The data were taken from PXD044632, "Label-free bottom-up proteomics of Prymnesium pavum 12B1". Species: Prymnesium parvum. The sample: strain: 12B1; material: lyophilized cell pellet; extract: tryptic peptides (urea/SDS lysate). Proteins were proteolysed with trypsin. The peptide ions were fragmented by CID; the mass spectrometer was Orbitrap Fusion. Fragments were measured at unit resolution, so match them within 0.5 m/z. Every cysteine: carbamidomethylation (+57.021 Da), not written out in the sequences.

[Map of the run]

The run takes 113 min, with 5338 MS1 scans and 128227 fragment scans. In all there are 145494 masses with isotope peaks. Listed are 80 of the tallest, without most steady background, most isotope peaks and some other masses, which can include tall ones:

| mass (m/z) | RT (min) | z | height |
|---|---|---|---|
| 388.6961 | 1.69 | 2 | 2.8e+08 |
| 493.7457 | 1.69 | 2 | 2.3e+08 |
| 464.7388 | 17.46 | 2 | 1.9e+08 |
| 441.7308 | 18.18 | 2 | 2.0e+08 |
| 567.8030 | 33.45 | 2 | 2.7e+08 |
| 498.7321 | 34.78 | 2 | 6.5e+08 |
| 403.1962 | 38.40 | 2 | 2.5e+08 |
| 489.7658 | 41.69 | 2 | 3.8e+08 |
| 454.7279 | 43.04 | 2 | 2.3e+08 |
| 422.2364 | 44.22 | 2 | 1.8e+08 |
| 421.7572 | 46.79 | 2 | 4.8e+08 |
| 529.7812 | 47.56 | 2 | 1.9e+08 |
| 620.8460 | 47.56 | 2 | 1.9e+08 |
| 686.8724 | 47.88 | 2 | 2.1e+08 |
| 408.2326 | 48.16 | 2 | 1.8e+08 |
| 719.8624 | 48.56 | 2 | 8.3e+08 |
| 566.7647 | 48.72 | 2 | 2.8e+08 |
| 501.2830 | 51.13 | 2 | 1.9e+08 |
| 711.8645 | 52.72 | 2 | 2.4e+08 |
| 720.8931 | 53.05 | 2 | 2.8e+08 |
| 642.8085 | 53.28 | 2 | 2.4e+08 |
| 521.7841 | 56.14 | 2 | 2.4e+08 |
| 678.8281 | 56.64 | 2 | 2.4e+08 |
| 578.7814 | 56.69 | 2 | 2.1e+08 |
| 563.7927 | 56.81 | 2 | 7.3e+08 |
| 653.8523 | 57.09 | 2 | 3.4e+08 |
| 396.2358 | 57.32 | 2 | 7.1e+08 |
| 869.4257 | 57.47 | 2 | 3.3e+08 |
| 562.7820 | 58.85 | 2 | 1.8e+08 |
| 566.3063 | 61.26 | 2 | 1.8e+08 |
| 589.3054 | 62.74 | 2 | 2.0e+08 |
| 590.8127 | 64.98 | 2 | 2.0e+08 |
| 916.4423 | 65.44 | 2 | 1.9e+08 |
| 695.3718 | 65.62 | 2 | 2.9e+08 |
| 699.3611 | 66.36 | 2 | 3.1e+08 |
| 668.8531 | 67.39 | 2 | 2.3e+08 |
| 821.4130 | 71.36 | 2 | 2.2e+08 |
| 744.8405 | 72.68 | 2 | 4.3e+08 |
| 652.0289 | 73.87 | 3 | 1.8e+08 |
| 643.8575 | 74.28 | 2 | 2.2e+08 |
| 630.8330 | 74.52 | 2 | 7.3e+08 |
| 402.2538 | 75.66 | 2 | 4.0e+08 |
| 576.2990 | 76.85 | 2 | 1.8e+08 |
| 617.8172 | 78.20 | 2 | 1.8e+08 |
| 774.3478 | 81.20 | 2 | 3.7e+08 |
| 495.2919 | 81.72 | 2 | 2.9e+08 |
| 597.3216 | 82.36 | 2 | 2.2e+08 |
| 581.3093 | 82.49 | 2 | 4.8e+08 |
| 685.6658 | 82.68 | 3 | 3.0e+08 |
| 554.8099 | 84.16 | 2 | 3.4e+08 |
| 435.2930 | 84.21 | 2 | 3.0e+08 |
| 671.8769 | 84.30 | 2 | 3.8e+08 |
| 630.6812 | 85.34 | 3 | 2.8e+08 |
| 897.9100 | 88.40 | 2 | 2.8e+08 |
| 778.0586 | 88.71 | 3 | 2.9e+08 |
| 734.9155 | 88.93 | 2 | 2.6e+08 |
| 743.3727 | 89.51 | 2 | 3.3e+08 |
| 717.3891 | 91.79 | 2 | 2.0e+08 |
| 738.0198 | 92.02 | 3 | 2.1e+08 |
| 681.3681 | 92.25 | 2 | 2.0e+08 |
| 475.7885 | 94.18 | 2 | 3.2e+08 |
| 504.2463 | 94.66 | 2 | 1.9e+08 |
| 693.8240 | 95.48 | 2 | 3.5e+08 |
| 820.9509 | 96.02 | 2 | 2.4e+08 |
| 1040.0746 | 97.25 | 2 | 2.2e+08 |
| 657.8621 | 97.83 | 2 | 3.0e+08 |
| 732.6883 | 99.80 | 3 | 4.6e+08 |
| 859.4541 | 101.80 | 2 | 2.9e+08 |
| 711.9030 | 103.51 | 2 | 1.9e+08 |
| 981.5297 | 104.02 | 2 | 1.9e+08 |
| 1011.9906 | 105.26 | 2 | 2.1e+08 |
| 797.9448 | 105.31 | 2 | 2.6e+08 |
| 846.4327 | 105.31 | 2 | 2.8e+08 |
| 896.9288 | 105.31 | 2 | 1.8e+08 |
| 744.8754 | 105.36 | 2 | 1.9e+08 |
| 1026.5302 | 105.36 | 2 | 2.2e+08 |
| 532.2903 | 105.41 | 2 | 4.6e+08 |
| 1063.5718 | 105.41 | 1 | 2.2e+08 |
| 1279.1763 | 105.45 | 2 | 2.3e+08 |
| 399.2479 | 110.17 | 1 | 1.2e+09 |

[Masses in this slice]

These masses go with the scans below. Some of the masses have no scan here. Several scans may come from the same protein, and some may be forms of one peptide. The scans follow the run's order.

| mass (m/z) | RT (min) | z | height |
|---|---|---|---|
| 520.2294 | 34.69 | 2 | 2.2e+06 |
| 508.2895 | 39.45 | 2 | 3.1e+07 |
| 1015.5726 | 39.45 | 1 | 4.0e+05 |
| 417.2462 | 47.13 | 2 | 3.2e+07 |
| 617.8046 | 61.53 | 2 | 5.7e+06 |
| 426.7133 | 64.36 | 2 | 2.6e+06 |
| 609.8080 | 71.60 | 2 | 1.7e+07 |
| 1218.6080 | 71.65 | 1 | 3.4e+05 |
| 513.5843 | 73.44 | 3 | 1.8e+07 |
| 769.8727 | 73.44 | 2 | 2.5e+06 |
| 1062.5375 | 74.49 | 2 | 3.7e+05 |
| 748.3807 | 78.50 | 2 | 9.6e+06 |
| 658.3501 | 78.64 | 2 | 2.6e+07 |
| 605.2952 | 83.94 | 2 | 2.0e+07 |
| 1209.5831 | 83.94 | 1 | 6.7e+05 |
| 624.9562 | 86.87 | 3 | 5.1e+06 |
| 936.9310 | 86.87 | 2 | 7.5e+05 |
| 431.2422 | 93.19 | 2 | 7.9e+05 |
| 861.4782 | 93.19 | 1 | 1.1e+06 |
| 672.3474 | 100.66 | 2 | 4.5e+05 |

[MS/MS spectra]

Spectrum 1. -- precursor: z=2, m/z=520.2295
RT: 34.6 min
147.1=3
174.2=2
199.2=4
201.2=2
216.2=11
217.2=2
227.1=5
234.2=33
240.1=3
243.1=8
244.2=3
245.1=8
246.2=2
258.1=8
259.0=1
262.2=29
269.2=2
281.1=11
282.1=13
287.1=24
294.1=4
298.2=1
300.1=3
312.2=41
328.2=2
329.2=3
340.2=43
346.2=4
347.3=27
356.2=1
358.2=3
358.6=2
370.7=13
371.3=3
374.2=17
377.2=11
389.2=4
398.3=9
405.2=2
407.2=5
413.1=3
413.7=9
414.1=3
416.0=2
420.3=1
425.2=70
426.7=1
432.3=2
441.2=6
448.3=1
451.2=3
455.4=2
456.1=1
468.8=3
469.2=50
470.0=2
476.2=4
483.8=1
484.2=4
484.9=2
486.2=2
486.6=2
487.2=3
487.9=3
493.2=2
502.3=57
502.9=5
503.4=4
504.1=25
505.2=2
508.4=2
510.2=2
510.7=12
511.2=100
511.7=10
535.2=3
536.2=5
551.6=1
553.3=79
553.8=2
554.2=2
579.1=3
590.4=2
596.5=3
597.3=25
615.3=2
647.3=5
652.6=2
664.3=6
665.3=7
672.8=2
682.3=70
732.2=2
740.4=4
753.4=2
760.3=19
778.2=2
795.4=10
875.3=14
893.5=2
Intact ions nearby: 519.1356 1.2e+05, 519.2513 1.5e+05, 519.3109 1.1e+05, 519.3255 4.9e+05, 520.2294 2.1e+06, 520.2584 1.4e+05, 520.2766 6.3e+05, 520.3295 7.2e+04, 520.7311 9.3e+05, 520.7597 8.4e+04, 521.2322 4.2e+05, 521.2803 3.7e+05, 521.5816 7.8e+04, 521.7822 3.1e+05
Fragment ions: 147.1 (y1 +K) | 262.2 (y2 +D) | 425.2 (y3 +Y) | 553.3 (y4 +Q) | 682.3 (y5 +E) | 795.4 (y6 +I) | 398.3 (y6^2) | 358.2 (b3 +EDI) | 487.2 (b4 +E) | 407.2 (y3-H2O) | 535.2 (y4-H2O) | 536.2 (y4-NH3) | 664.3 (y5-H2O) | 665.3 (y5-NH3) | 227.1 (b2-H2O) | 340.2 (b3-H2O) | 469.2 (b4-H2O) | 597.3 (b5-H2O) | 760.3 (b6-H2O) | 875.3 (b7-H2O) | 511.2 (parent-H2O^2) | 470.0 (b4-H2O M+1)
Putative IDs: {"EDIEQYDK": 0.99}

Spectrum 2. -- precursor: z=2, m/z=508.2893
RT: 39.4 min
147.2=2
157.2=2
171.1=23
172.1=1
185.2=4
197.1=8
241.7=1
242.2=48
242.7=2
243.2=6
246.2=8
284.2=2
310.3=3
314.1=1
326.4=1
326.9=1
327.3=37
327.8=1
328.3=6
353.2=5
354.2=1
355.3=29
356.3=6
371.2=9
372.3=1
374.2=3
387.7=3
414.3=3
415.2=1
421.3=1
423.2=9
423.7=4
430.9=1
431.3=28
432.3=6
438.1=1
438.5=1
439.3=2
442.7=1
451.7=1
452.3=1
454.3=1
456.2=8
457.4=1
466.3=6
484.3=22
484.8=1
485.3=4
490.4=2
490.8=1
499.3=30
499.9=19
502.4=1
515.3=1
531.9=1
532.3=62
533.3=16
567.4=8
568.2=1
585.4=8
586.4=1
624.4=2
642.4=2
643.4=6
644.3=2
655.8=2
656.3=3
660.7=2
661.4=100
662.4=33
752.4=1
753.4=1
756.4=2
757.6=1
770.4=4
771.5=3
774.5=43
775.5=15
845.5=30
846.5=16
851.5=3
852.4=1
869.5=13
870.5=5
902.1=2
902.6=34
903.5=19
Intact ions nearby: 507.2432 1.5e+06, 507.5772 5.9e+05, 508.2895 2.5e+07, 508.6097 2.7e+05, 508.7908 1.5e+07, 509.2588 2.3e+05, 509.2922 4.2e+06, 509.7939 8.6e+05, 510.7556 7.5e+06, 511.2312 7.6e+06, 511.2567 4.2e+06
Fragment ions: 147.2 (y1 +K) | 246.2 (y2 +V) | 374.2 (y3 +Q) | 431.3 (y4 +G) | 532.3 (y5 +T) | 661.4 (y6 +E) | 774.5 (y7 +L) | 387.7 (y7^2) | 845.5 (y8 +A) | 423.2 (y8^2) | 902.6 (y9 +G) | 171.1 (b2 +IG) | 242.2 (b3 +A) | 355.3 (b4 +L) | 484.3 (b5 +E) | 585.4 (b6 +T) | 642.4 (b7 +G) | 770.4 (b8 +Q) | 869.5 (b9 +V) | 643.4 (y6-H2O) | 466.3 (b5-H2O) | 567.4 (b6-H2O) | 851.5 (b9-H2O) | 327.3 (a4) | 499.3 (parent-H2O^2) | 432.3 (y4 M+1) | 533.3 (y5 M+1) | 568.2 (b6-H2O M+1) | 586.4 (b6 M+1) | 662.4 (y6 M+1) | 775.5 (y7 M+1) | 846.5 (y8 M+1) | 852.4 (b9-H2O M+1) | 870.5 (b9 M+1) | 903.5 (y9 M+1)
Putative IDs: {"IGALETGQVK": 0.99}

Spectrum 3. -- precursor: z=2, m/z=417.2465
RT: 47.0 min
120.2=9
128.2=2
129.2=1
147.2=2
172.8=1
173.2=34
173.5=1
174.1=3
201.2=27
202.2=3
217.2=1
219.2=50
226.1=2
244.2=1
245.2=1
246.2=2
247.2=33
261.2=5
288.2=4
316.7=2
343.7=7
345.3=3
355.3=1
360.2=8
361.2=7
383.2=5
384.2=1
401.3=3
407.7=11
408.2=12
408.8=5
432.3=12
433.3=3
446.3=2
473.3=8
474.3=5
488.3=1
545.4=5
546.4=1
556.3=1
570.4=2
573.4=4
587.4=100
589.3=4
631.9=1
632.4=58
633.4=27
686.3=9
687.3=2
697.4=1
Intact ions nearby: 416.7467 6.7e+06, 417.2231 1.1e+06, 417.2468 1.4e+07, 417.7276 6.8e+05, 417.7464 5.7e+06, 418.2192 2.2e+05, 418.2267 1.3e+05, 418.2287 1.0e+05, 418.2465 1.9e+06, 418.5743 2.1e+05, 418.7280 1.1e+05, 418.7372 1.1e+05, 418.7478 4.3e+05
Fragment ions: 261.2 (y2 +NK) | 360.2 (y3 +V) | 473.3 (y4 +L) | 587.4 (y5 +N) | 686.3 (y6 +V) | 343.7 (y6^2) | 247.2 (b2 +FV) | 361.2 (b3 +N) | 474.3 (b4 +L) | 573.4 (b5 +V) | 219.2 (a2) | 446.3 (a4) | 545.4 (a5) | 408.2 (parent-H2O^2)
Putative IDs: {"FVNLVNK": 0.99}

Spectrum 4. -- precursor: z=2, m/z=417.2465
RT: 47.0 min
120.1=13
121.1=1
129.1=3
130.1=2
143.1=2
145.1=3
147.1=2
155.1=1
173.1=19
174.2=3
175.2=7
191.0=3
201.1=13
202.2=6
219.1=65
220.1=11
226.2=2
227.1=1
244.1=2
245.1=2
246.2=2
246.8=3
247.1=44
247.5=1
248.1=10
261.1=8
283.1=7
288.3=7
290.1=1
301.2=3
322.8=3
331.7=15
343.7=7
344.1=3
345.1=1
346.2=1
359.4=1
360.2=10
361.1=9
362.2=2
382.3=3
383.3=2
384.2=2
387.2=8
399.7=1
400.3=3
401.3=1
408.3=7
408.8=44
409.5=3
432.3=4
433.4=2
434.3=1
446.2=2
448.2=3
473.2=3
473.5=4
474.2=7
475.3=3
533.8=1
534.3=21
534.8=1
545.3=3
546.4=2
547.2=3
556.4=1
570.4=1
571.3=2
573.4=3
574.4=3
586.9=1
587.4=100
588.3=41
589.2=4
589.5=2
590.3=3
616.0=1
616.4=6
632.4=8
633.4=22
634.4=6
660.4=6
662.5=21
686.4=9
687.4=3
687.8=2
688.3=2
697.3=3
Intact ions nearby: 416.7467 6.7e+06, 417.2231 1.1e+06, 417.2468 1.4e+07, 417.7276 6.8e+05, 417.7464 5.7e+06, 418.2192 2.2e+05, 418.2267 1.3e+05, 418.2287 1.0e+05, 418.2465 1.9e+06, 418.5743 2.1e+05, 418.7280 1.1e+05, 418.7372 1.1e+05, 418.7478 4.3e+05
The same precursor as scan 3 and at about the same time. Shared peaks include that scan's b2, b4, b5, y2, y3, y5 and y6.
Fragment ions: 147.1 (y1 +K) | 261.1 (y2 +N) | 360.2 (y3 +V) | 587.4 (y5 +NL) | 686.4 (y6 +V) | 247.1 (b2 +FV) | 474.2 (b4 +NL) | 573.4 (b5 +V) | 129.1 (y1-H2O) | 244.1 (y2-NH3) | 344.1 (b3-NH3) | 219.1 (a2) | 588.3 (y5 M+1)
Putative IDs: {"FVNLVNK": 0.99}

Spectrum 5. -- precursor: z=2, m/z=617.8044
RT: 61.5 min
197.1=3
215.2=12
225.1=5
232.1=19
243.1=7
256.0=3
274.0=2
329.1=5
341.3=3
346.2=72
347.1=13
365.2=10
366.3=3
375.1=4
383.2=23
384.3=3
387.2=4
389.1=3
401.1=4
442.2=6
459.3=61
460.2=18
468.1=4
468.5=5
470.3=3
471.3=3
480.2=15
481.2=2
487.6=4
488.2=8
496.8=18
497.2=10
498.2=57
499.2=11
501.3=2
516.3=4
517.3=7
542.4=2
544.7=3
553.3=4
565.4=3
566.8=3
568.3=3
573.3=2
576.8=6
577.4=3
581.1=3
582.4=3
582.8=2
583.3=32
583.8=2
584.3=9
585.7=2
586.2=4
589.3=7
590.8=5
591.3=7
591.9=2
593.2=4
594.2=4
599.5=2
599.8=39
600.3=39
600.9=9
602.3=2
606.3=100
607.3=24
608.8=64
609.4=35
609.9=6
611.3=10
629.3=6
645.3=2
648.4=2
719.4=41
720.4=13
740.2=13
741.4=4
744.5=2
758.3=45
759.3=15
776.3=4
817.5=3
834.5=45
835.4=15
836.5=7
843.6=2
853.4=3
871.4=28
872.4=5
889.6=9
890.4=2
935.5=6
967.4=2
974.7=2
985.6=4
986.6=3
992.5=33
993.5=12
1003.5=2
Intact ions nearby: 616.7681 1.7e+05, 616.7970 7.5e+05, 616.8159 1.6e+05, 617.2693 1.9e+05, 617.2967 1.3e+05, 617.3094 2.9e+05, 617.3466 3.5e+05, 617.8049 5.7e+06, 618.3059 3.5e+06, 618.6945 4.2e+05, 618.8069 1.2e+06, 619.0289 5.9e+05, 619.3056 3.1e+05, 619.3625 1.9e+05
Fragment ions: 232.1 (y2 +GR) | 346.2 (y3 +N) | 459.3 (y4 +I) | 606.3 (y5 +M[Oxidation]) | 719.4 (y6 +I) | 834.5 (y7 +D) | 935.5 (y8 +T) | 992.5 (y9 +G) | 496.8 (y9^2) | 243.1 (b2 +EL) | 401.1 (b4 +GT) | 516.3 (b5 +D) | 629.3 (b6 +I) | 776.3 (b7 +M[Oxidation]) | 889.6 (b8 +I) | 1003.5 (b9 +N) | 442.2 (y4-NH3) | 589.3 (y5-NH3) | 225.1 (b2-H2O) | 383.2 (b4-H2O) | 498.2 (b5-H2O) | 611.3 (b6-H2O) | 758.3 (b7-H2O) | 871.4 (b8-H2O) | 985.6 (b9-H2O) | 215.2 (a2 or y2-NH3) | 608.8 (parent-H2O^2) | 384.3 (b4-H2O M+1) | 460.2 (y4 M+1) | 499.2 (b5-H2O M+1) | 607.3 (y5 M+1) | 720.4 (y6 M+1) | 759.3 (b7-H2O M+1) | 835.4 (y7 M+1) | 872.4 (b8-H2O M+1) | 890.4 (b8 M+1) | 986.6 (b9-H2O M+1) | 993.5 (y9 M+1)
Putative IDs: {"ELGTDIM[Oxidation]INGR": 0.99}

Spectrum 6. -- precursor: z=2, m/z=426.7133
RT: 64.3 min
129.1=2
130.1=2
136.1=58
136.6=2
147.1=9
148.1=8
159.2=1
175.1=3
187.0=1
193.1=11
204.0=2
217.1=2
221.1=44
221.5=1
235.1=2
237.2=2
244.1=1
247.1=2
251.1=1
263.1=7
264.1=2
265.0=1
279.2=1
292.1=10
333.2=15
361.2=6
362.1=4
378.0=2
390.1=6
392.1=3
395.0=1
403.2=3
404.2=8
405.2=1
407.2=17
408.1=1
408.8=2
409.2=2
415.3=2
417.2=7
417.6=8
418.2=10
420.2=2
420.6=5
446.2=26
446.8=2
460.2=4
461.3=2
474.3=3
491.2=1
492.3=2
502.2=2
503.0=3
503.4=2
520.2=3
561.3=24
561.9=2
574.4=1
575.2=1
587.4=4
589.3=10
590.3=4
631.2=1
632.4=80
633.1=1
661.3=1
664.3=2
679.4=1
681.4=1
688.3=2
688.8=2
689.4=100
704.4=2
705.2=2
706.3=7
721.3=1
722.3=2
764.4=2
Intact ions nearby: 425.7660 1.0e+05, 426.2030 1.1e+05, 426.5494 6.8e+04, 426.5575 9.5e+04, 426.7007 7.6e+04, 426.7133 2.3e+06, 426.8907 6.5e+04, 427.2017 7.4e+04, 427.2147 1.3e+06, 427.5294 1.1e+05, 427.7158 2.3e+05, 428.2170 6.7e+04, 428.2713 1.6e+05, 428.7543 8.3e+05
Fragment ions: 147.1 (y1 +K) | 333.2 (y2 +W) | 446.2 (y3 +L) | 561.3 (y4 +D) | 632.4 (y5 +A) | 689.4 (y6 +G) | 221.1 (b2 +YG) | 292.1 (b3 +A) | 407.2 (b4 +D) | 520.2 (b5 +L) | 706.3 (b6 +W) | 129.1 (y1-H2O) | 130.1 (y1-NH3) | 688.3 (b6-H2O) | 193.1 (a2) | 492.3 (a5) | 408.1 (b4 M+1)
Putative IDs: {"YGADLWK": 0.99}

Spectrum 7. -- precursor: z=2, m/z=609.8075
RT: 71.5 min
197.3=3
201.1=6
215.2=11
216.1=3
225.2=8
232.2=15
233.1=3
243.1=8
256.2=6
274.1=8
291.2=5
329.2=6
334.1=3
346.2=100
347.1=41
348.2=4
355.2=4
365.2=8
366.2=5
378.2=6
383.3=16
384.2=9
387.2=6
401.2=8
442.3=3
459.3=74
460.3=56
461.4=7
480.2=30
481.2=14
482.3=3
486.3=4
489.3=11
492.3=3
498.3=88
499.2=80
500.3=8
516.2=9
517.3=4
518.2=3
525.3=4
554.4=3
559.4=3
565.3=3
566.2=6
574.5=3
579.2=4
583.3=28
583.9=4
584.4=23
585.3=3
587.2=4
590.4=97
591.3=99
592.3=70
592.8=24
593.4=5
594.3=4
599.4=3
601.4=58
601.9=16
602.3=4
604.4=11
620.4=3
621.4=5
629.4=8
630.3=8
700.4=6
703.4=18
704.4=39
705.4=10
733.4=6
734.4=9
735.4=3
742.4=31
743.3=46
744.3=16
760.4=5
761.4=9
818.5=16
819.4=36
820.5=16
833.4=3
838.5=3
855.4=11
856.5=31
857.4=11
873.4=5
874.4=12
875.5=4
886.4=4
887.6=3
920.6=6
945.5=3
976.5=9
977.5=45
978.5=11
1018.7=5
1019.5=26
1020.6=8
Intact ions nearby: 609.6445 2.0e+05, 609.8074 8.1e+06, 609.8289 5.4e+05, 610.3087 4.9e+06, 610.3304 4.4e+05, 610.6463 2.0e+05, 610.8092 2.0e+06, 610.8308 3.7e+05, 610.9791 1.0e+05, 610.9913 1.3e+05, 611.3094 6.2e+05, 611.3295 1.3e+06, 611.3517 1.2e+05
Compared with scan 5, this peptide measures about 15.99 Da lighter. Recurring here: that scan's b2, b4, b5, b6, y2, y3 and y4. Shifted by that mass: that scan's b7 to 760.4, b8 to 873.4, y5 to 590.4, y6 to 703.4, y7 to 818.5.
Fragment ions: 232.2 (y2 +GR) | 346.2 (y3 +N) | 459.3 (y4 +I) | 590.4 (y5 +M) | 703.4 (y6 +I) | 818.5 (y7 +D) | 976.5 (y9 +GT) | 243.1 (b2 +EL) | 401.2 (b4 +GT) | 516.2 (b5 +D) | 629.4 (b6 +I) | 760.4 (b7 +M) | 873.4 (b8 +I) | 329.2 (y3-NH3) | 442.3 (y4-NH3) | 225.2 (b2-H2O) | 383.3 (b4-H2O) | 498.3 (b5-H2O) | 742.4 (b7-H2O) | 855.4 (b8-H2O) | 215.2 (a2 or y2-NH3) | 517.3 (b5 M+1)
Putative IDs: {"ELGTDIMINGR": 0.99}

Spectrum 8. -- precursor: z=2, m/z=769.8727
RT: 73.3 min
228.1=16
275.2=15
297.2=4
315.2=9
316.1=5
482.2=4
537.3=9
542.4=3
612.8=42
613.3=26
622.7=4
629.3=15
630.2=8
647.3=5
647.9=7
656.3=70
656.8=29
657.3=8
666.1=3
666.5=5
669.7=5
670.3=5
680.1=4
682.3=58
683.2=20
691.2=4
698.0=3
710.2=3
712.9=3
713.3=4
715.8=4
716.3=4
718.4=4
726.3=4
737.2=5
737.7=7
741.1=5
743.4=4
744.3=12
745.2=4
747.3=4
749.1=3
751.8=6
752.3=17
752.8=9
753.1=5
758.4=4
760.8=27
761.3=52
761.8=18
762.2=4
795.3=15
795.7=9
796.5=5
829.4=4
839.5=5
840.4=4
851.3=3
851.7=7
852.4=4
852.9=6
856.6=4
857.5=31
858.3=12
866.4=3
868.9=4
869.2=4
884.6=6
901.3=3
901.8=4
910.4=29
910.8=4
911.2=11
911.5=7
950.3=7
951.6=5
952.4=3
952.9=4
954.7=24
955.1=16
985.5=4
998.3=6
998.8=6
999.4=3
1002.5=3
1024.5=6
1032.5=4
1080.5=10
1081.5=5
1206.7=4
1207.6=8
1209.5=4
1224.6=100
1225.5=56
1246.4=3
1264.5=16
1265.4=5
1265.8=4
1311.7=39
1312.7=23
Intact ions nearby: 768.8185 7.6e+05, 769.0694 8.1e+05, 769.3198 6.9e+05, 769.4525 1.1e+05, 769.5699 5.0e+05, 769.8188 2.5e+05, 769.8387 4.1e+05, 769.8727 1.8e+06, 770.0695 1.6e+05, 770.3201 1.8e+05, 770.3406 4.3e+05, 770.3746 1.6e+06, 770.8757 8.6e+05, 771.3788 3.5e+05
Fragment ions: 275.2 (y2 +KK) | 537.3 (y4 +FD) | 666.5 (y5 +E) | 1224.6 (y10) | 612.8 (y10^2) | 1311.7 (y11 +S) | 656.3 (y11^2) | 712.9 (y12^2 +L) | 228.1 (b2 +NL) | 315.2 (b3 +S) | 1002.5 (b9) | 1264.5 (b11 +FD) | 866.4 (y7-H2O) | 1206.7 (y10-H2O) | 1207.6 (y10-NH3) | 297.2 (b3-H2O) | 985.5 (b9-NH3) | 761.3 (parent-H2O^2) | 1225.5 (y10 M+1) | 1265.4 (b11 M+1) | 1312.7 (y11 M+1)
Putative IDs: {"NLSPENFAEFDKK": 0.99}

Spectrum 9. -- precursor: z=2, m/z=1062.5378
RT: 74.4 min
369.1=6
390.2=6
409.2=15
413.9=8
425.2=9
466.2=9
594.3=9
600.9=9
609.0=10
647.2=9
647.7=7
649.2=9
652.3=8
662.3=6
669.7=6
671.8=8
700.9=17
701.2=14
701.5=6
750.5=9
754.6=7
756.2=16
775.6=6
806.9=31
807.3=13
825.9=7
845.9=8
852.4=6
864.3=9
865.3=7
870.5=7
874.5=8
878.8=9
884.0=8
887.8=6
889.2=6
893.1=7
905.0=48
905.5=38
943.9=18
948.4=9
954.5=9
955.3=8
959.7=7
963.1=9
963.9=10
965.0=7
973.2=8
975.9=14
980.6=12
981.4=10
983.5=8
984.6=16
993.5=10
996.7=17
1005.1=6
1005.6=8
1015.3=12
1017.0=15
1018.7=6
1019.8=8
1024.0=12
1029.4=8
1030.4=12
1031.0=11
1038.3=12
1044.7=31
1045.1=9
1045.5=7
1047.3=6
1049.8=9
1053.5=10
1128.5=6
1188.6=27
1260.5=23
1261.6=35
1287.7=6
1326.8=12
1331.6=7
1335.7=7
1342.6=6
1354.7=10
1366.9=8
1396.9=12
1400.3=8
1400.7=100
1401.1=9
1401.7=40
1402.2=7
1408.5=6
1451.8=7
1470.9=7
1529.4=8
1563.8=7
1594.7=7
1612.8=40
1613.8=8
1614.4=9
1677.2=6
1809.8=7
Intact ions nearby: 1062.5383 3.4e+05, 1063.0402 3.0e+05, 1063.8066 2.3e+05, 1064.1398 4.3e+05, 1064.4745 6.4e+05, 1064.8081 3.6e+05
Fragment ions: 390.2 (y4) | 647.2 (y7 +GEA) | 775.6 (y8 +K) | 874.5 (y9 +V) | 1018.7 (y11 +SG) | 1188.6 (y13 +GL) | 652.3 (y14^2 +D) | 1400.7 (y15 +P) | 700.9 (y15^2) | 1612.8 (y17 +PD) | 806.9 (y17^2) | 905.0 (y19^2 +PV) | 954.5 (y20^2 +V) | 1005.1 (y21^2 +T) | 993.5 (b10) | 1594.7 (y17-H2O) | 1331.6 (b14-H2O) | 1053.5 (parent-H2O^2) | 1613.8 (y17 M+1)
Putative IDs: {"DTVPVPDPDGLSGVKGEAGSVK": 0.99}

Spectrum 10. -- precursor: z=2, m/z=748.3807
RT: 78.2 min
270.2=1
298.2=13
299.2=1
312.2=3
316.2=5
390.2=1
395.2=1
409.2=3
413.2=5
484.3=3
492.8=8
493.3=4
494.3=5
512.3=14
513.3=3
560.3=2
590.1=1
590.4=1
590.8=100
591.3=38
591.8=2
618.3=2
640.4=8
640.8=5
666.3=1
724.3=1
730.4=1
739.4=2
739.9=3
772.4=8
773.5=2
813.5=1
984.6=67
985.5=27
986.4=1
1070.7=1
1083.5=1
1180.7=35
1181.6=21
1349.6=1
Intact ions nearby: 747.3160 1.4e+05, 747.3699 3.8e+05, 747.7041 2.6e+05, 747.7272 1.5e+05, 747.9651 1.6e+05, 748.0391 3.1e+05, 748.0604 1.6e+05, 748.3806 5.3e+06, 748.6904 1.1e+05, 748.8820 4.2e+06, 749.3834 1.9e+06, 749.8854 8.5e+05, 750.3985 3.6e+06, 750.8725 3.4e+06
Against scan 9, this peptide measures about 628.31 Da lighter. Shifted by that mass, divided by the ion's charge: that scan's y11 to 390.2 (y4 here), y13 to 560.3 (y6 here), y15 to 772.4 (y8 here), y17 to 984.6 (y10 here), y17^2 to 492.8 (y10^2 here).
Fragment ions: 390.2 (y4) | 560.3 (y6 +GL) | 772.4 (y8 +PD) | 984.6 (y10 +PD) | 492.8 (y10^2) | 1180.7 (y12 +PV) | 590.8 (y12^2) | 640.4 (y13^2 +V) | 316.2 (b3 +DTV) | 413.2 (b4 +P) | 512.3 (b5 +V) | 1349.6 (b14) | 298.2 (b3-H2O) | 395.2 (b4-H2O) | 494.3 (b5-H2O) | 484.3 (a5) | 513.3 (b5 M+1) | 773.5 (y8 M+1) | 985.5 (y10 M+1) | 1181.6 (y12 M+1)
Putative IDs: {"DTVPVPDPDGLSGVK": 0.99}

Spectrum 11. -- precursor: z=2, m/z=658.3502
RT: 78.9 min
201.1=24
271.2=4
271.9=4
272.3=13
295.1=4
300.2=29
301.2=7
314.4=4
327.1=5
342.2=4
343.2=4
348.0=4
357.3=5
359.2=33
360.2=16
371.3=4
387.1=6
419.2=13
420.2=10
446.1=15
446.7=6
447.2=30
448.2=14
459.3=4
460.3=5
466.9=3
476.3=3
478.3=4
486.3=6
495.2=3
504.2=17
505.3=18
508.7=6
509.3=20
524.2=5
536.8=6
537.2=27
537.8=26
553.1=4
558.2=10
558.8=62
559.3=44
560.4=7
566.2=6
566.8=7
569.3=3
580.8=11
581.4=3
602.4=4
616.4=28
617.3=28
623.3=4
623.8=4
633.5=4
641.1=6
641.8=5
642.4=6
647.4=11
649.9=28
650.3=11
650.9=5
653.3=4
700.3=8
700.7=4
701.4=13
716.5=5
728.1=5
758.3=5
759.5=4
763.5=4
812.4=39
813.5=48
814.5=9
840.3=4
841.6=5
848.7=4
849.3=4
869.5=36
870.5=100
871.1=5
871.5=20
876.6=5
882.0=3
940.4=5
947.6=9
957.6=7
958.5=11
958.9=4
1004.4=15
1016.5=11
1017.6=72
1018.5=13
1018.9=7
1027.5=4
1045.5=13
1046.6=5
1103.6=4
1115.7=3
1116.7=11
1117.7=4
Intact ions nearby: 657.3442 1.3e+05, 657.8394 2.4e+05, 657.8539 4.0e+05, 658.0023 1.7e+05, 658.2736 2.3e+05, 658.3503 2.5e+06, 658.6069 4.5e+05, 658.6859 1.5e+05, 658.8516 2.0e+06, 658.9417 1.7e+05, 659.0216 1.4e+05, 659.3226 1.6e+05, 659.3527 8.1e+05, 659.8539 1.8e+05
Fragment ions: 272.3 (y2 +PR) | 359.2 (y3 +S) | 446.1 (y4 +S) | 559.3 (y5 +L) | 616.4 (y6 +G) | 812.4 (y8 +PV) | 869.5 (y9 +G) | 1016.5 (y10 +F) | 1115.7 (y11 +V) | 558.2 (y11^2) | 201.1 (b2 +AE) | 300.2 (b3 +V) | 447.2 (b4 +F) | 504.2 (b5 +G) | 700.3 (b7 +PV) | 870.5 (b9 +GL) | 957.6 (b10 +S) | 342.2 (y3-NH3) | 486.3 (b5-H2O) | 419.2 (a4) | 476.3 (a5) | 560.4 (y5 M+1)
Putative IDs: {"AEVFGPVGLSSPR": 0.99}

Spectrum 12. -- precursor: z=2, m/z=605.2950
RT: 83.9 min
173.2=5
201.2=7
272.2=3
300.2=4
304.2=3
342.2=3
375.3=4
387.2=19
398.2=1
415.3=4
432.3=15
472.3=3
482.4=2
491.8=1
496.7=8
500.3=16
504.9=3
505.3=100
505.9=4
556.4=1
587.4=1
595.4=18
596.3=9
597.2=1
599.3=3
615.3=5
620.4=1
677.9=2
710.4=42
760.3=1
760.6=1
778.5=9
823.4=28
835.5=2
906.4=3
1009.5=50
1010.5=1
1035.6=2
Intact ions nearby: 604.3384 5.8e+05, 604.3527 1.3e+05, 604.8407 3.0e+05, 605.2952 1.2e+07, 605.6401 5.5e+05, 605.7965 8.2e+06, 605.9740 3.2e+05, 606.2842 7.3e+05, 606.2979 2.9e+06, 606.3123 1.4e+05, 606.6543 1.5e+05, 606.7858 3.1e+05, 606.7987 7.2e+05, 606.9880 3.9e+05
Fragment ions: 304.2 (y2 +ER) | 375.3 (y3 +A) | 432.3 (y4 +G) | 595.4 (y5 +Y) | 710.4 (y6 +D) | 823.4 (y7 +L) | 1009.5 (y8 +W) | 505.3 (y8^2) | 201.2 (b2 +SI) | 387.2 (b3 +W) | 500.3 (b4 +L) | 615.3 (b5 +D) | 778.5 (b6 +Y) | 835.5 (b7 +G) | 906.4 (b8 +A) | 1035.6 (b9 +E) | 415.3 (y4-NH3) | 482.4 (b4-H2O) | 173.2 (a2) | 472.3 (a4) | 1010.5 (y8 M+1)
Putative IDs: {"SIWLDYGAER": 0.99}

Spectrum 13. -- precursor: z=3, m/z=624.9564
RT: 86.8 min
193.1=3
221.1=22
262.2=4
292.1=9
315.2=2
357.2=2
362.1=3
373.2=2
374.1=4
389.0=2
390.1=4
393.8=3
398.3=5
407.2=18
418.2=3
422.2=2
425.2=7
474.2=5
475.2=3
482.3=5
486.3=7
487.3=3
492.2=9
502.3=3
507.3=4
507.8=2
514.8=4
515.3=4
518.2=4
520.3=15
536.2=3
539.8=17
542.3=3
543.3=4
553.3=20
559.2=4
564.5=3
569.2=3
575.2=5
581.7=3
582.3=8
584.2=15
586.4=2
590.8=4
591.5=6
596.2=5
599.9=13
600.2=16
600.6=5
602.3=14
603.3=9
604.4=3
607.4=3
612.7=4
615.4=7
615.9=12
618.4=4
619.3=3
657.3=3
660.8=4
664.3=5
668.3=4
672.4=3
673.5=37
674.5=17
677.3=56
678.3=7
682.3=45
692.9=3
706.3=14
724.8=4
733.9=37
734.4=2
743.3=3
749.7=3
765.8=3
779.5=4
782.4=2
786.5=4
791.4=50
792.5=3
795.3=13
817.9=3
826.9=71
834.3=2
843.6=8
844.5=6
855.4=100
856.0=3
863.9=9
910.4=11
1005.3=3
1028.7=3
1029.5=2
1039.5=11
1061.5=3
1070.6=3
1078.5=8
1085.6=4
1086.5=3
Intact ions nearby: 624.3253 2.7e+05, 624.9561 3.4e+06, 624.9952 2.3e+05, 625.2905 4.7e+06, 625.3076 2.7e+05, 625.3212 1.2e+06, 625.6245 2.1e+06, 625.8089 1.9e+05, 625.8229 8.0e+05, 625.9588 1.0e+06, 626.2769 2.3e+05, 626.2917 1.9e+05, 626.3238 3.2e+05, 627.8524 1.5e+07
Relative to scan 1, this peptide measures about 833.40 Da heavier. Shared peaks include scan 1's y2, y3, y4, y5 and y6.
Fragment ions: 262.2 (y2 +DK) | 425.2 (y3 +Y) | 553.3 (y4 +Q) | 682.3 (y5 +E) | 795.3 (y6 +I) | 910.4 (y7 +D) | 1039.5 (y8 +E) | 584.2 (y9^2 +K) | 677.3 (y10^2 +W) | 733.9 (y11^2 +L) | 791.4 (y12^2 +D) | 826.9 (y13^2 +A) | 855.4 (y14^2 +G) | 221.1 (b2 +YG) | 292.1 (b3 +A) | 407.2 (b4 +D) | 706.3 (b6 +LW) | 1078.5 (b9 +KED) | 539.8 (b9^2) | 863.9 (b14^2) | 664.3 (y5-H2O) | 193.1 (a2) | 492.2 (a5) | 520.3 (b5 or y8^2)
Putative IDs: {"YGADLWKEDIEQYDK": 0.99}

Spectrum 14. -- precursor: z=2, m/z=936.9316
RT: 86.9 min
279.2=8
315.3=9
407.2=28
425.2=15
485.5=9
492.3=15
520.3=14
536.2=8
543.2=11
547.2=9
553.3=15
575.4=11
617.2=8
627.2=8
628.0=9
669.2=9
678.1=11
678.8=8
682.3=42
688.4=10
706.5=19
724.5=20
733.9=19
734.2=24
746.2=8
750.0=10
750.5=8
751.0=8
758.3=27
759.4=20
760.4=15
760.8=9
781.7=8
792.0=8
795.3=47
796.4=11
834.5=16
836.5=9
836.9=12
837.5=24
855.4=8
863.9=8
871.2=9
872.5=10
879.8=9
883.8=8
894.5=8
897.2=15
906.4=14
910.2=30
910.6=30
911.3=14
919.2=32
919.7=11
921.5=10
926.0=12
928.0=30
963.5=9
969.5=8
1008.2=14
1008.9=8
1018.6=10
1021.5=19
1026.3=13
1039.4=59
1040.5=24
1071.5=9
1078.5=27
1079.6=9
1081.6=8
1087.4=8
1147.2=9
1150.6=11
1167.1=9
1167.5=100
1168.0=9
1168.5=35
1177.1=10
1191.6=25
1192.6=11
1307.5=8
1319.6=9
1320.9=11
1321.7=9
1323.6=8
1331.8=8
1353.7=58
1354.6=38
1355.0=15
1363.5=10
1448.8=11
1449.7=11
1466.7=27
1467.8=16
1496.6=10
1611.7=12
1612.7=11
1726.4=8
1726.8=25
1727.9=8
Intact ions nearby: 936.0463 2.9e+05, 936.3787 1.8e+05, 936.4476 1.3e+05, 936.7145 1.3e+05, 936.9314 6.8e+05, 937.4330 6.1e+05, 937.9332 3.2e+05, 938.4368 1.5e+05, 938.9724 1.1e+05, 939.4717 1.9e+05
The same neutral mass as scan 13, in a different charge state and at about the same time. Shared peaks include scan 13's b9, y3, y4, y5, y6, y7, y8 and y11^2.
Fragment ions: 425.2 (y3 +YDK) | 553.3 (y4 +Q) | 682.3 (y5 +E) | 795.3 (y6 +I) | 910.6 (y7 +D) | 1039.4 (y8 +E) | 1167.5 (y9 +K) | 1353.7 (y10 +W) | 1466.7 (y11 +L) | 733.9 (y11^2) | 706.5 (b6) | 834.5 (b7 +K) | 963.5 (b8 +E) | 1078.5 (b9 +D) | 1191.6 (b10 +I) | 1448.8 (b12 +EQ) | 1611.7 (b13 +Y) | 1726.8 (b14 +D) | 536.2 (y4-NH3) | 688.4 (b6-H2O) | 407.2 (b4 or y3-H2O) | 520.3 (b5 or y8^2) | 928.0 (parent-H2O^2) | 796.4 (y6 M+1) | 1040.5 (y8 M+1) | 1079.6 (b9 M+1) | 1192.6 (b10 M+1) | 1354.6 (y10 M+1) | 1467.8 (y11 M+1) | 1612.7 (b13 M+1) | 1727.9 (b14 M+1)
Putative IDs: {"YGADLWKEDIEQYDK": 0.99}

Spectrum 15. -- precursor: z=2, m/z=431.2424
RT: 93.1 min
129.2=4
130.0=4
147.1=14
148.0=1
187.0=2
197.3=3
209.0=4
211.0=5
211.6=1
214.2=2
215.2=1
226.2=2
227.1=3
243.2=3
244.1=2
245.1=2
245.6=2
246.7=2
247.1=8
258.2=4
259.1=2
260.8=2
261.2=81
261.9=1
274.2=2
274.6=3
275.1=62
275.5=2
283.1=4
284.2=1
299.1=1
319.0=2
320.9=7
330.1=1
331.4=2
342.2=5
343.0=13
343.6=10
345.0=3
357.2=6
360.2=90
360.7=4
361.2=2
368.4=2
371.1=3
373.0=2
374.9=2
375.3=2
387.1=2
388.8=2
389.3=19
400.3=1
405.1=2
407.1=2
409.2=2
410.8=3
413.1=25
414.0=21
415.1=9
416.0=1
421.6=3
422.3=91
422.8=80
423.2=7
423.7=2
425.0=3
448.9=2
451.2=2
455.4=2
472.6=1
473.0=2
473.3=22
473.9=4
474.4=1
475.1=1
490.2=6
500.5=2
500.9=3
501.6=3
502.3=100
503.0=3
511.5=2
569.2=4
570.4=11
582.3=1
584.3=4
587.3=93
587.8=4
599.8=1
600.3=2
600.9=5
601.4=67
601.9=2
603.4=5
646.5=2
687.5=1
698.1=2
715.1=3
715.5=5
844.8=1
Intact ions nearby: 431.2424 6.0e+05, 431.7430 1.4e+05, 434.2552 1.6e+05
Compared with scan 3, this peptide measures about 27.99 Da heavier. Recurring here: that scan's y2, y3, y4, y5 and y6^2. Shifted by that mass: scan 3's b2 to 275.1, b3 to 389.3, b4 to 502.3, b5 to 601.4.
Fragment ions: 147.1 (y1 +K) | 261.2 (y2 +N) | 360.2 (y3 +V) | 473.3 (y4 +L) | 587.3 (y5 +N) | 343.6 (y6^2 +V) | 275.1 (b2 +[Formyl]-FV) | 389.3 (b3 +N) | 502.3 (b4 +L) | 601.4 (b5 +V) | 243.2 (y2-H2O) | 342.2 (y3-H2O) | 570.4 (y5-NH3) | 371.1 (b3-H2O) | 584.3 (b5-NH3) | 247.1 (a2) | 422.3 (parent-H2O^2)
Putative IDs: {"[Formyl]-FVNLVNK": 0.90}

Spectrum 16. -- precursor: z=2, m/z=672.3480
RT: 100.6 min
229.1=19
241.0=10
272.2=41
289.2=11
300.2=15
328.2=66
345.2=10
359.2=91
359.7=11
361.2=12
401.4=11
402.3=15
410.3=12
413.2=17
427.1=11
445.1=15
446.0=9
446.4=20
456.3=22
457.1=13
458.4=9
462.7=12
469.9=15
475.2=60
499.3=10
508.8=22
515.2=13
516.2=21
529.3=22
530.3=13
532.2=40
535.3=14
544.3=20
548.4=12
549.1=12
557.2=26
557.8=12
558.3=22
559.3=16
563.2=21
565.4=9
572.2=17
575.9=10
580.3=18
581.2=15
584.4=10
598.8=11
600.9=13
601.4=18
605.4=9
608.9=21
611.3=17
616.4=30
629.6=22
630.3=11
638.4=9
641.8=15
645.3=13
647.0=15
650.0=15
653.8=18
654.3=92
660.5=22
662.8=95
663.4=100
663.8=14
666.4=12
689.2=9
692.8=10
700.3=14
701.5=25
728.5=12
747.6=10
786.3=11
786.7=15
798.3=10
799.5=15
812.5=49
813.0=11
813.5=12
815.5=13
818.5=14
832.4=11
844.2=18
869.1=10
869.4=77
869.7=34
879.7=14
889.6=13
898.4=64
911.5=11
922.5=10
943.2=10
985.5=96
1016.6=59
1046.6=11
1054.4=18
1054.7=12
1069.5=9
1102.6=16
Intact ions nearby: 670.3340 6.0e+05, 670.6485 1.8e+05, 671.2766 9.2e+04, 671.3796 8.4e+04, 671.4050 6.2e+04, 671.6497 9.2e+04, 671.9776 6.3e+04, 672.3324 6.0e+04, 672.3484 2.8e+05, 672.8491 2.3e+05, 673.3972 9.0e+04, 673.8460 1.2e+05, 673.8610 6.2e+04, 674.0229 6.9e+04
Relative to scan 11, the neutral mass is about 28.00 Da heavier. Recurring here: that scan's y2, y3, y4, y5, y6, y8, y9 and y10. Shifted by that mass: that scan's b2 to 229.1, b3 to 328.2, b4 to 475.2, b5 to 532.2, b9 to 898.4.
Fragment ions: 272.2 (y2 +PR) | 359.2 (y3 +S) | 446.4 (y4 +S) | 559.3 (y5 +L) | 616.4 (y6 +G) | 812.5 (y8 +PV) | 869.4 (y9 +G) | 1016.6 (y10 +F) | 229.1 (b2 +[Formyl]-AE) | 328.2 (b3 +V) | 475.2 (b4 +F) | 532.2 (b5 +G) | 898.4 (b9) | 985.5 (b10 +S) | 611.3 (b6-H2O) | 663.4 (parent-H2O^2)
Putative IDs: {"[Formyl]-AEVFGPVGLSSPR": 0.85}

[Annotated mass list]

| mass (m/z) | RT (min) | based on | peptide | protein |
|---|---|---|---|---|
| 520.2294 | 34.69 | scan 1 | EDIEQYDK | Thioredoxin domain-containing protein (A0AB34K6I6) |
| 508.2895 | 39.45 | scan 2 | IGALETGQVK | Thioredoxin domain-containing protein (A0AB34K6I6) |
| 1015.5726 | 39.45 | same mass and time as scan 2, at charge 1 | IGALETGQVK | Thioredoxin domain-containing protein (A0AB34K6I6) |
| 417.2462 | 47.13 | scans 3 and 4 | FVNLVNK | Thioredoxin domain-containing protein (A0AB34K6I6) |
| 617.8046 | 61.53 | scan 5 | ELGTDIM[Oxidation]INGR | Thioredoxin domain-containing protein (A0AB34K6I6) |
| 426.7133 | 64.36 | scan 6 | YGADLWK | Thioredoxin domain-containing protein (A0AB34K6I6) |
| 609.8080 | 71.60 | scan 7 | ELGTDIMINGR | Thioredoxin domain-containing protein (A0AB34K6I6) |
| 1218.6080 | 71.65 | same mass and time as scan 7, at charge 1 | ELGTDIMINGR | Thioredoxin domain-containing protein (A0AB34K6I6) |
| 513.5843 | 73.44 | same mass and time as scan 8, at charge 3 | NLSPENFAEFDKK | Thioredoxin domain-containing protein (A0AB34K6I6) |
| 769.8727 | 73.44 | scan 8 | NLSPENFAEFDKK | Thioredoxin domain-containing protein (A0AB34K6I6) |
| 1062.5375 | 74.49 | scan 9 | DTVPVPDPDGLSGVKGEAGSVK | Thioredoxin domain-containing protein (A0AB34K6I6) |
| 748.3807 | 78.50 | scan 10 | DTVPVPDPDGLSGVK | Thioredoxin domain-containing protein (A0AB34K6I6) |
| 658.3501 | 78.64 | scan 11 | AEVFGPVGLSSPR | Thioredoxin domain-containing protein (A0AB34K6I6) |
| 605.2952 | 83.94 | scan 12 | SIWLDYGAER | Thioredoxin domain-containing protein (A0AB34K6I6) |
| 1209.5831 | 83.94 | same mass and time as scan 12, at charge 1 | SIWLDYGAER | Thioredoxin domain-containing protein (A0AB34K6I6) |
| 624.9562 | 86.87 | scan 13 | YGADLWKEDIEQYDK | Thioredoxin domain-containing protein (A0AB34K6I6) |
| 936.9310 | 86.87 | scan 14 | YGADLWKEDIEQYDK | Thioredoxin domain-containing protein (A0AB34K6I6) |
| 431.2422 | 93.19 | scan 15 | [Formyl]-FVNLVNK | Thioredoxin domain-containing protein (A0AB34K6I6) |
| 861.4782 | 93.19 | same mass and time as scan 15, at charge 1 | [Formyl]-FVNLVNK | Thioredoxin domain-containing protein (A0AB34K6I6) |
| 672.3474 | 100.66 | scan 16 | [Formyl]-AEVFGPVGLSSPR | Thioredoxin domain-containing protein (A0AB34K6I6) |

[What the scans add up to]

- Scans 1, 2, 3, 4, 5, 6, 7, 8, 9, 10, 11, 12, 13, 14, 15 and 16: 11 peptides of Thioredoxin domain-containing protein (AB1Y20_000819, A0AB34K6I6). These scans cover residues 98-107, 135-175, 188-198, 262-283, 294-303 and 307-313 of its 448 residues.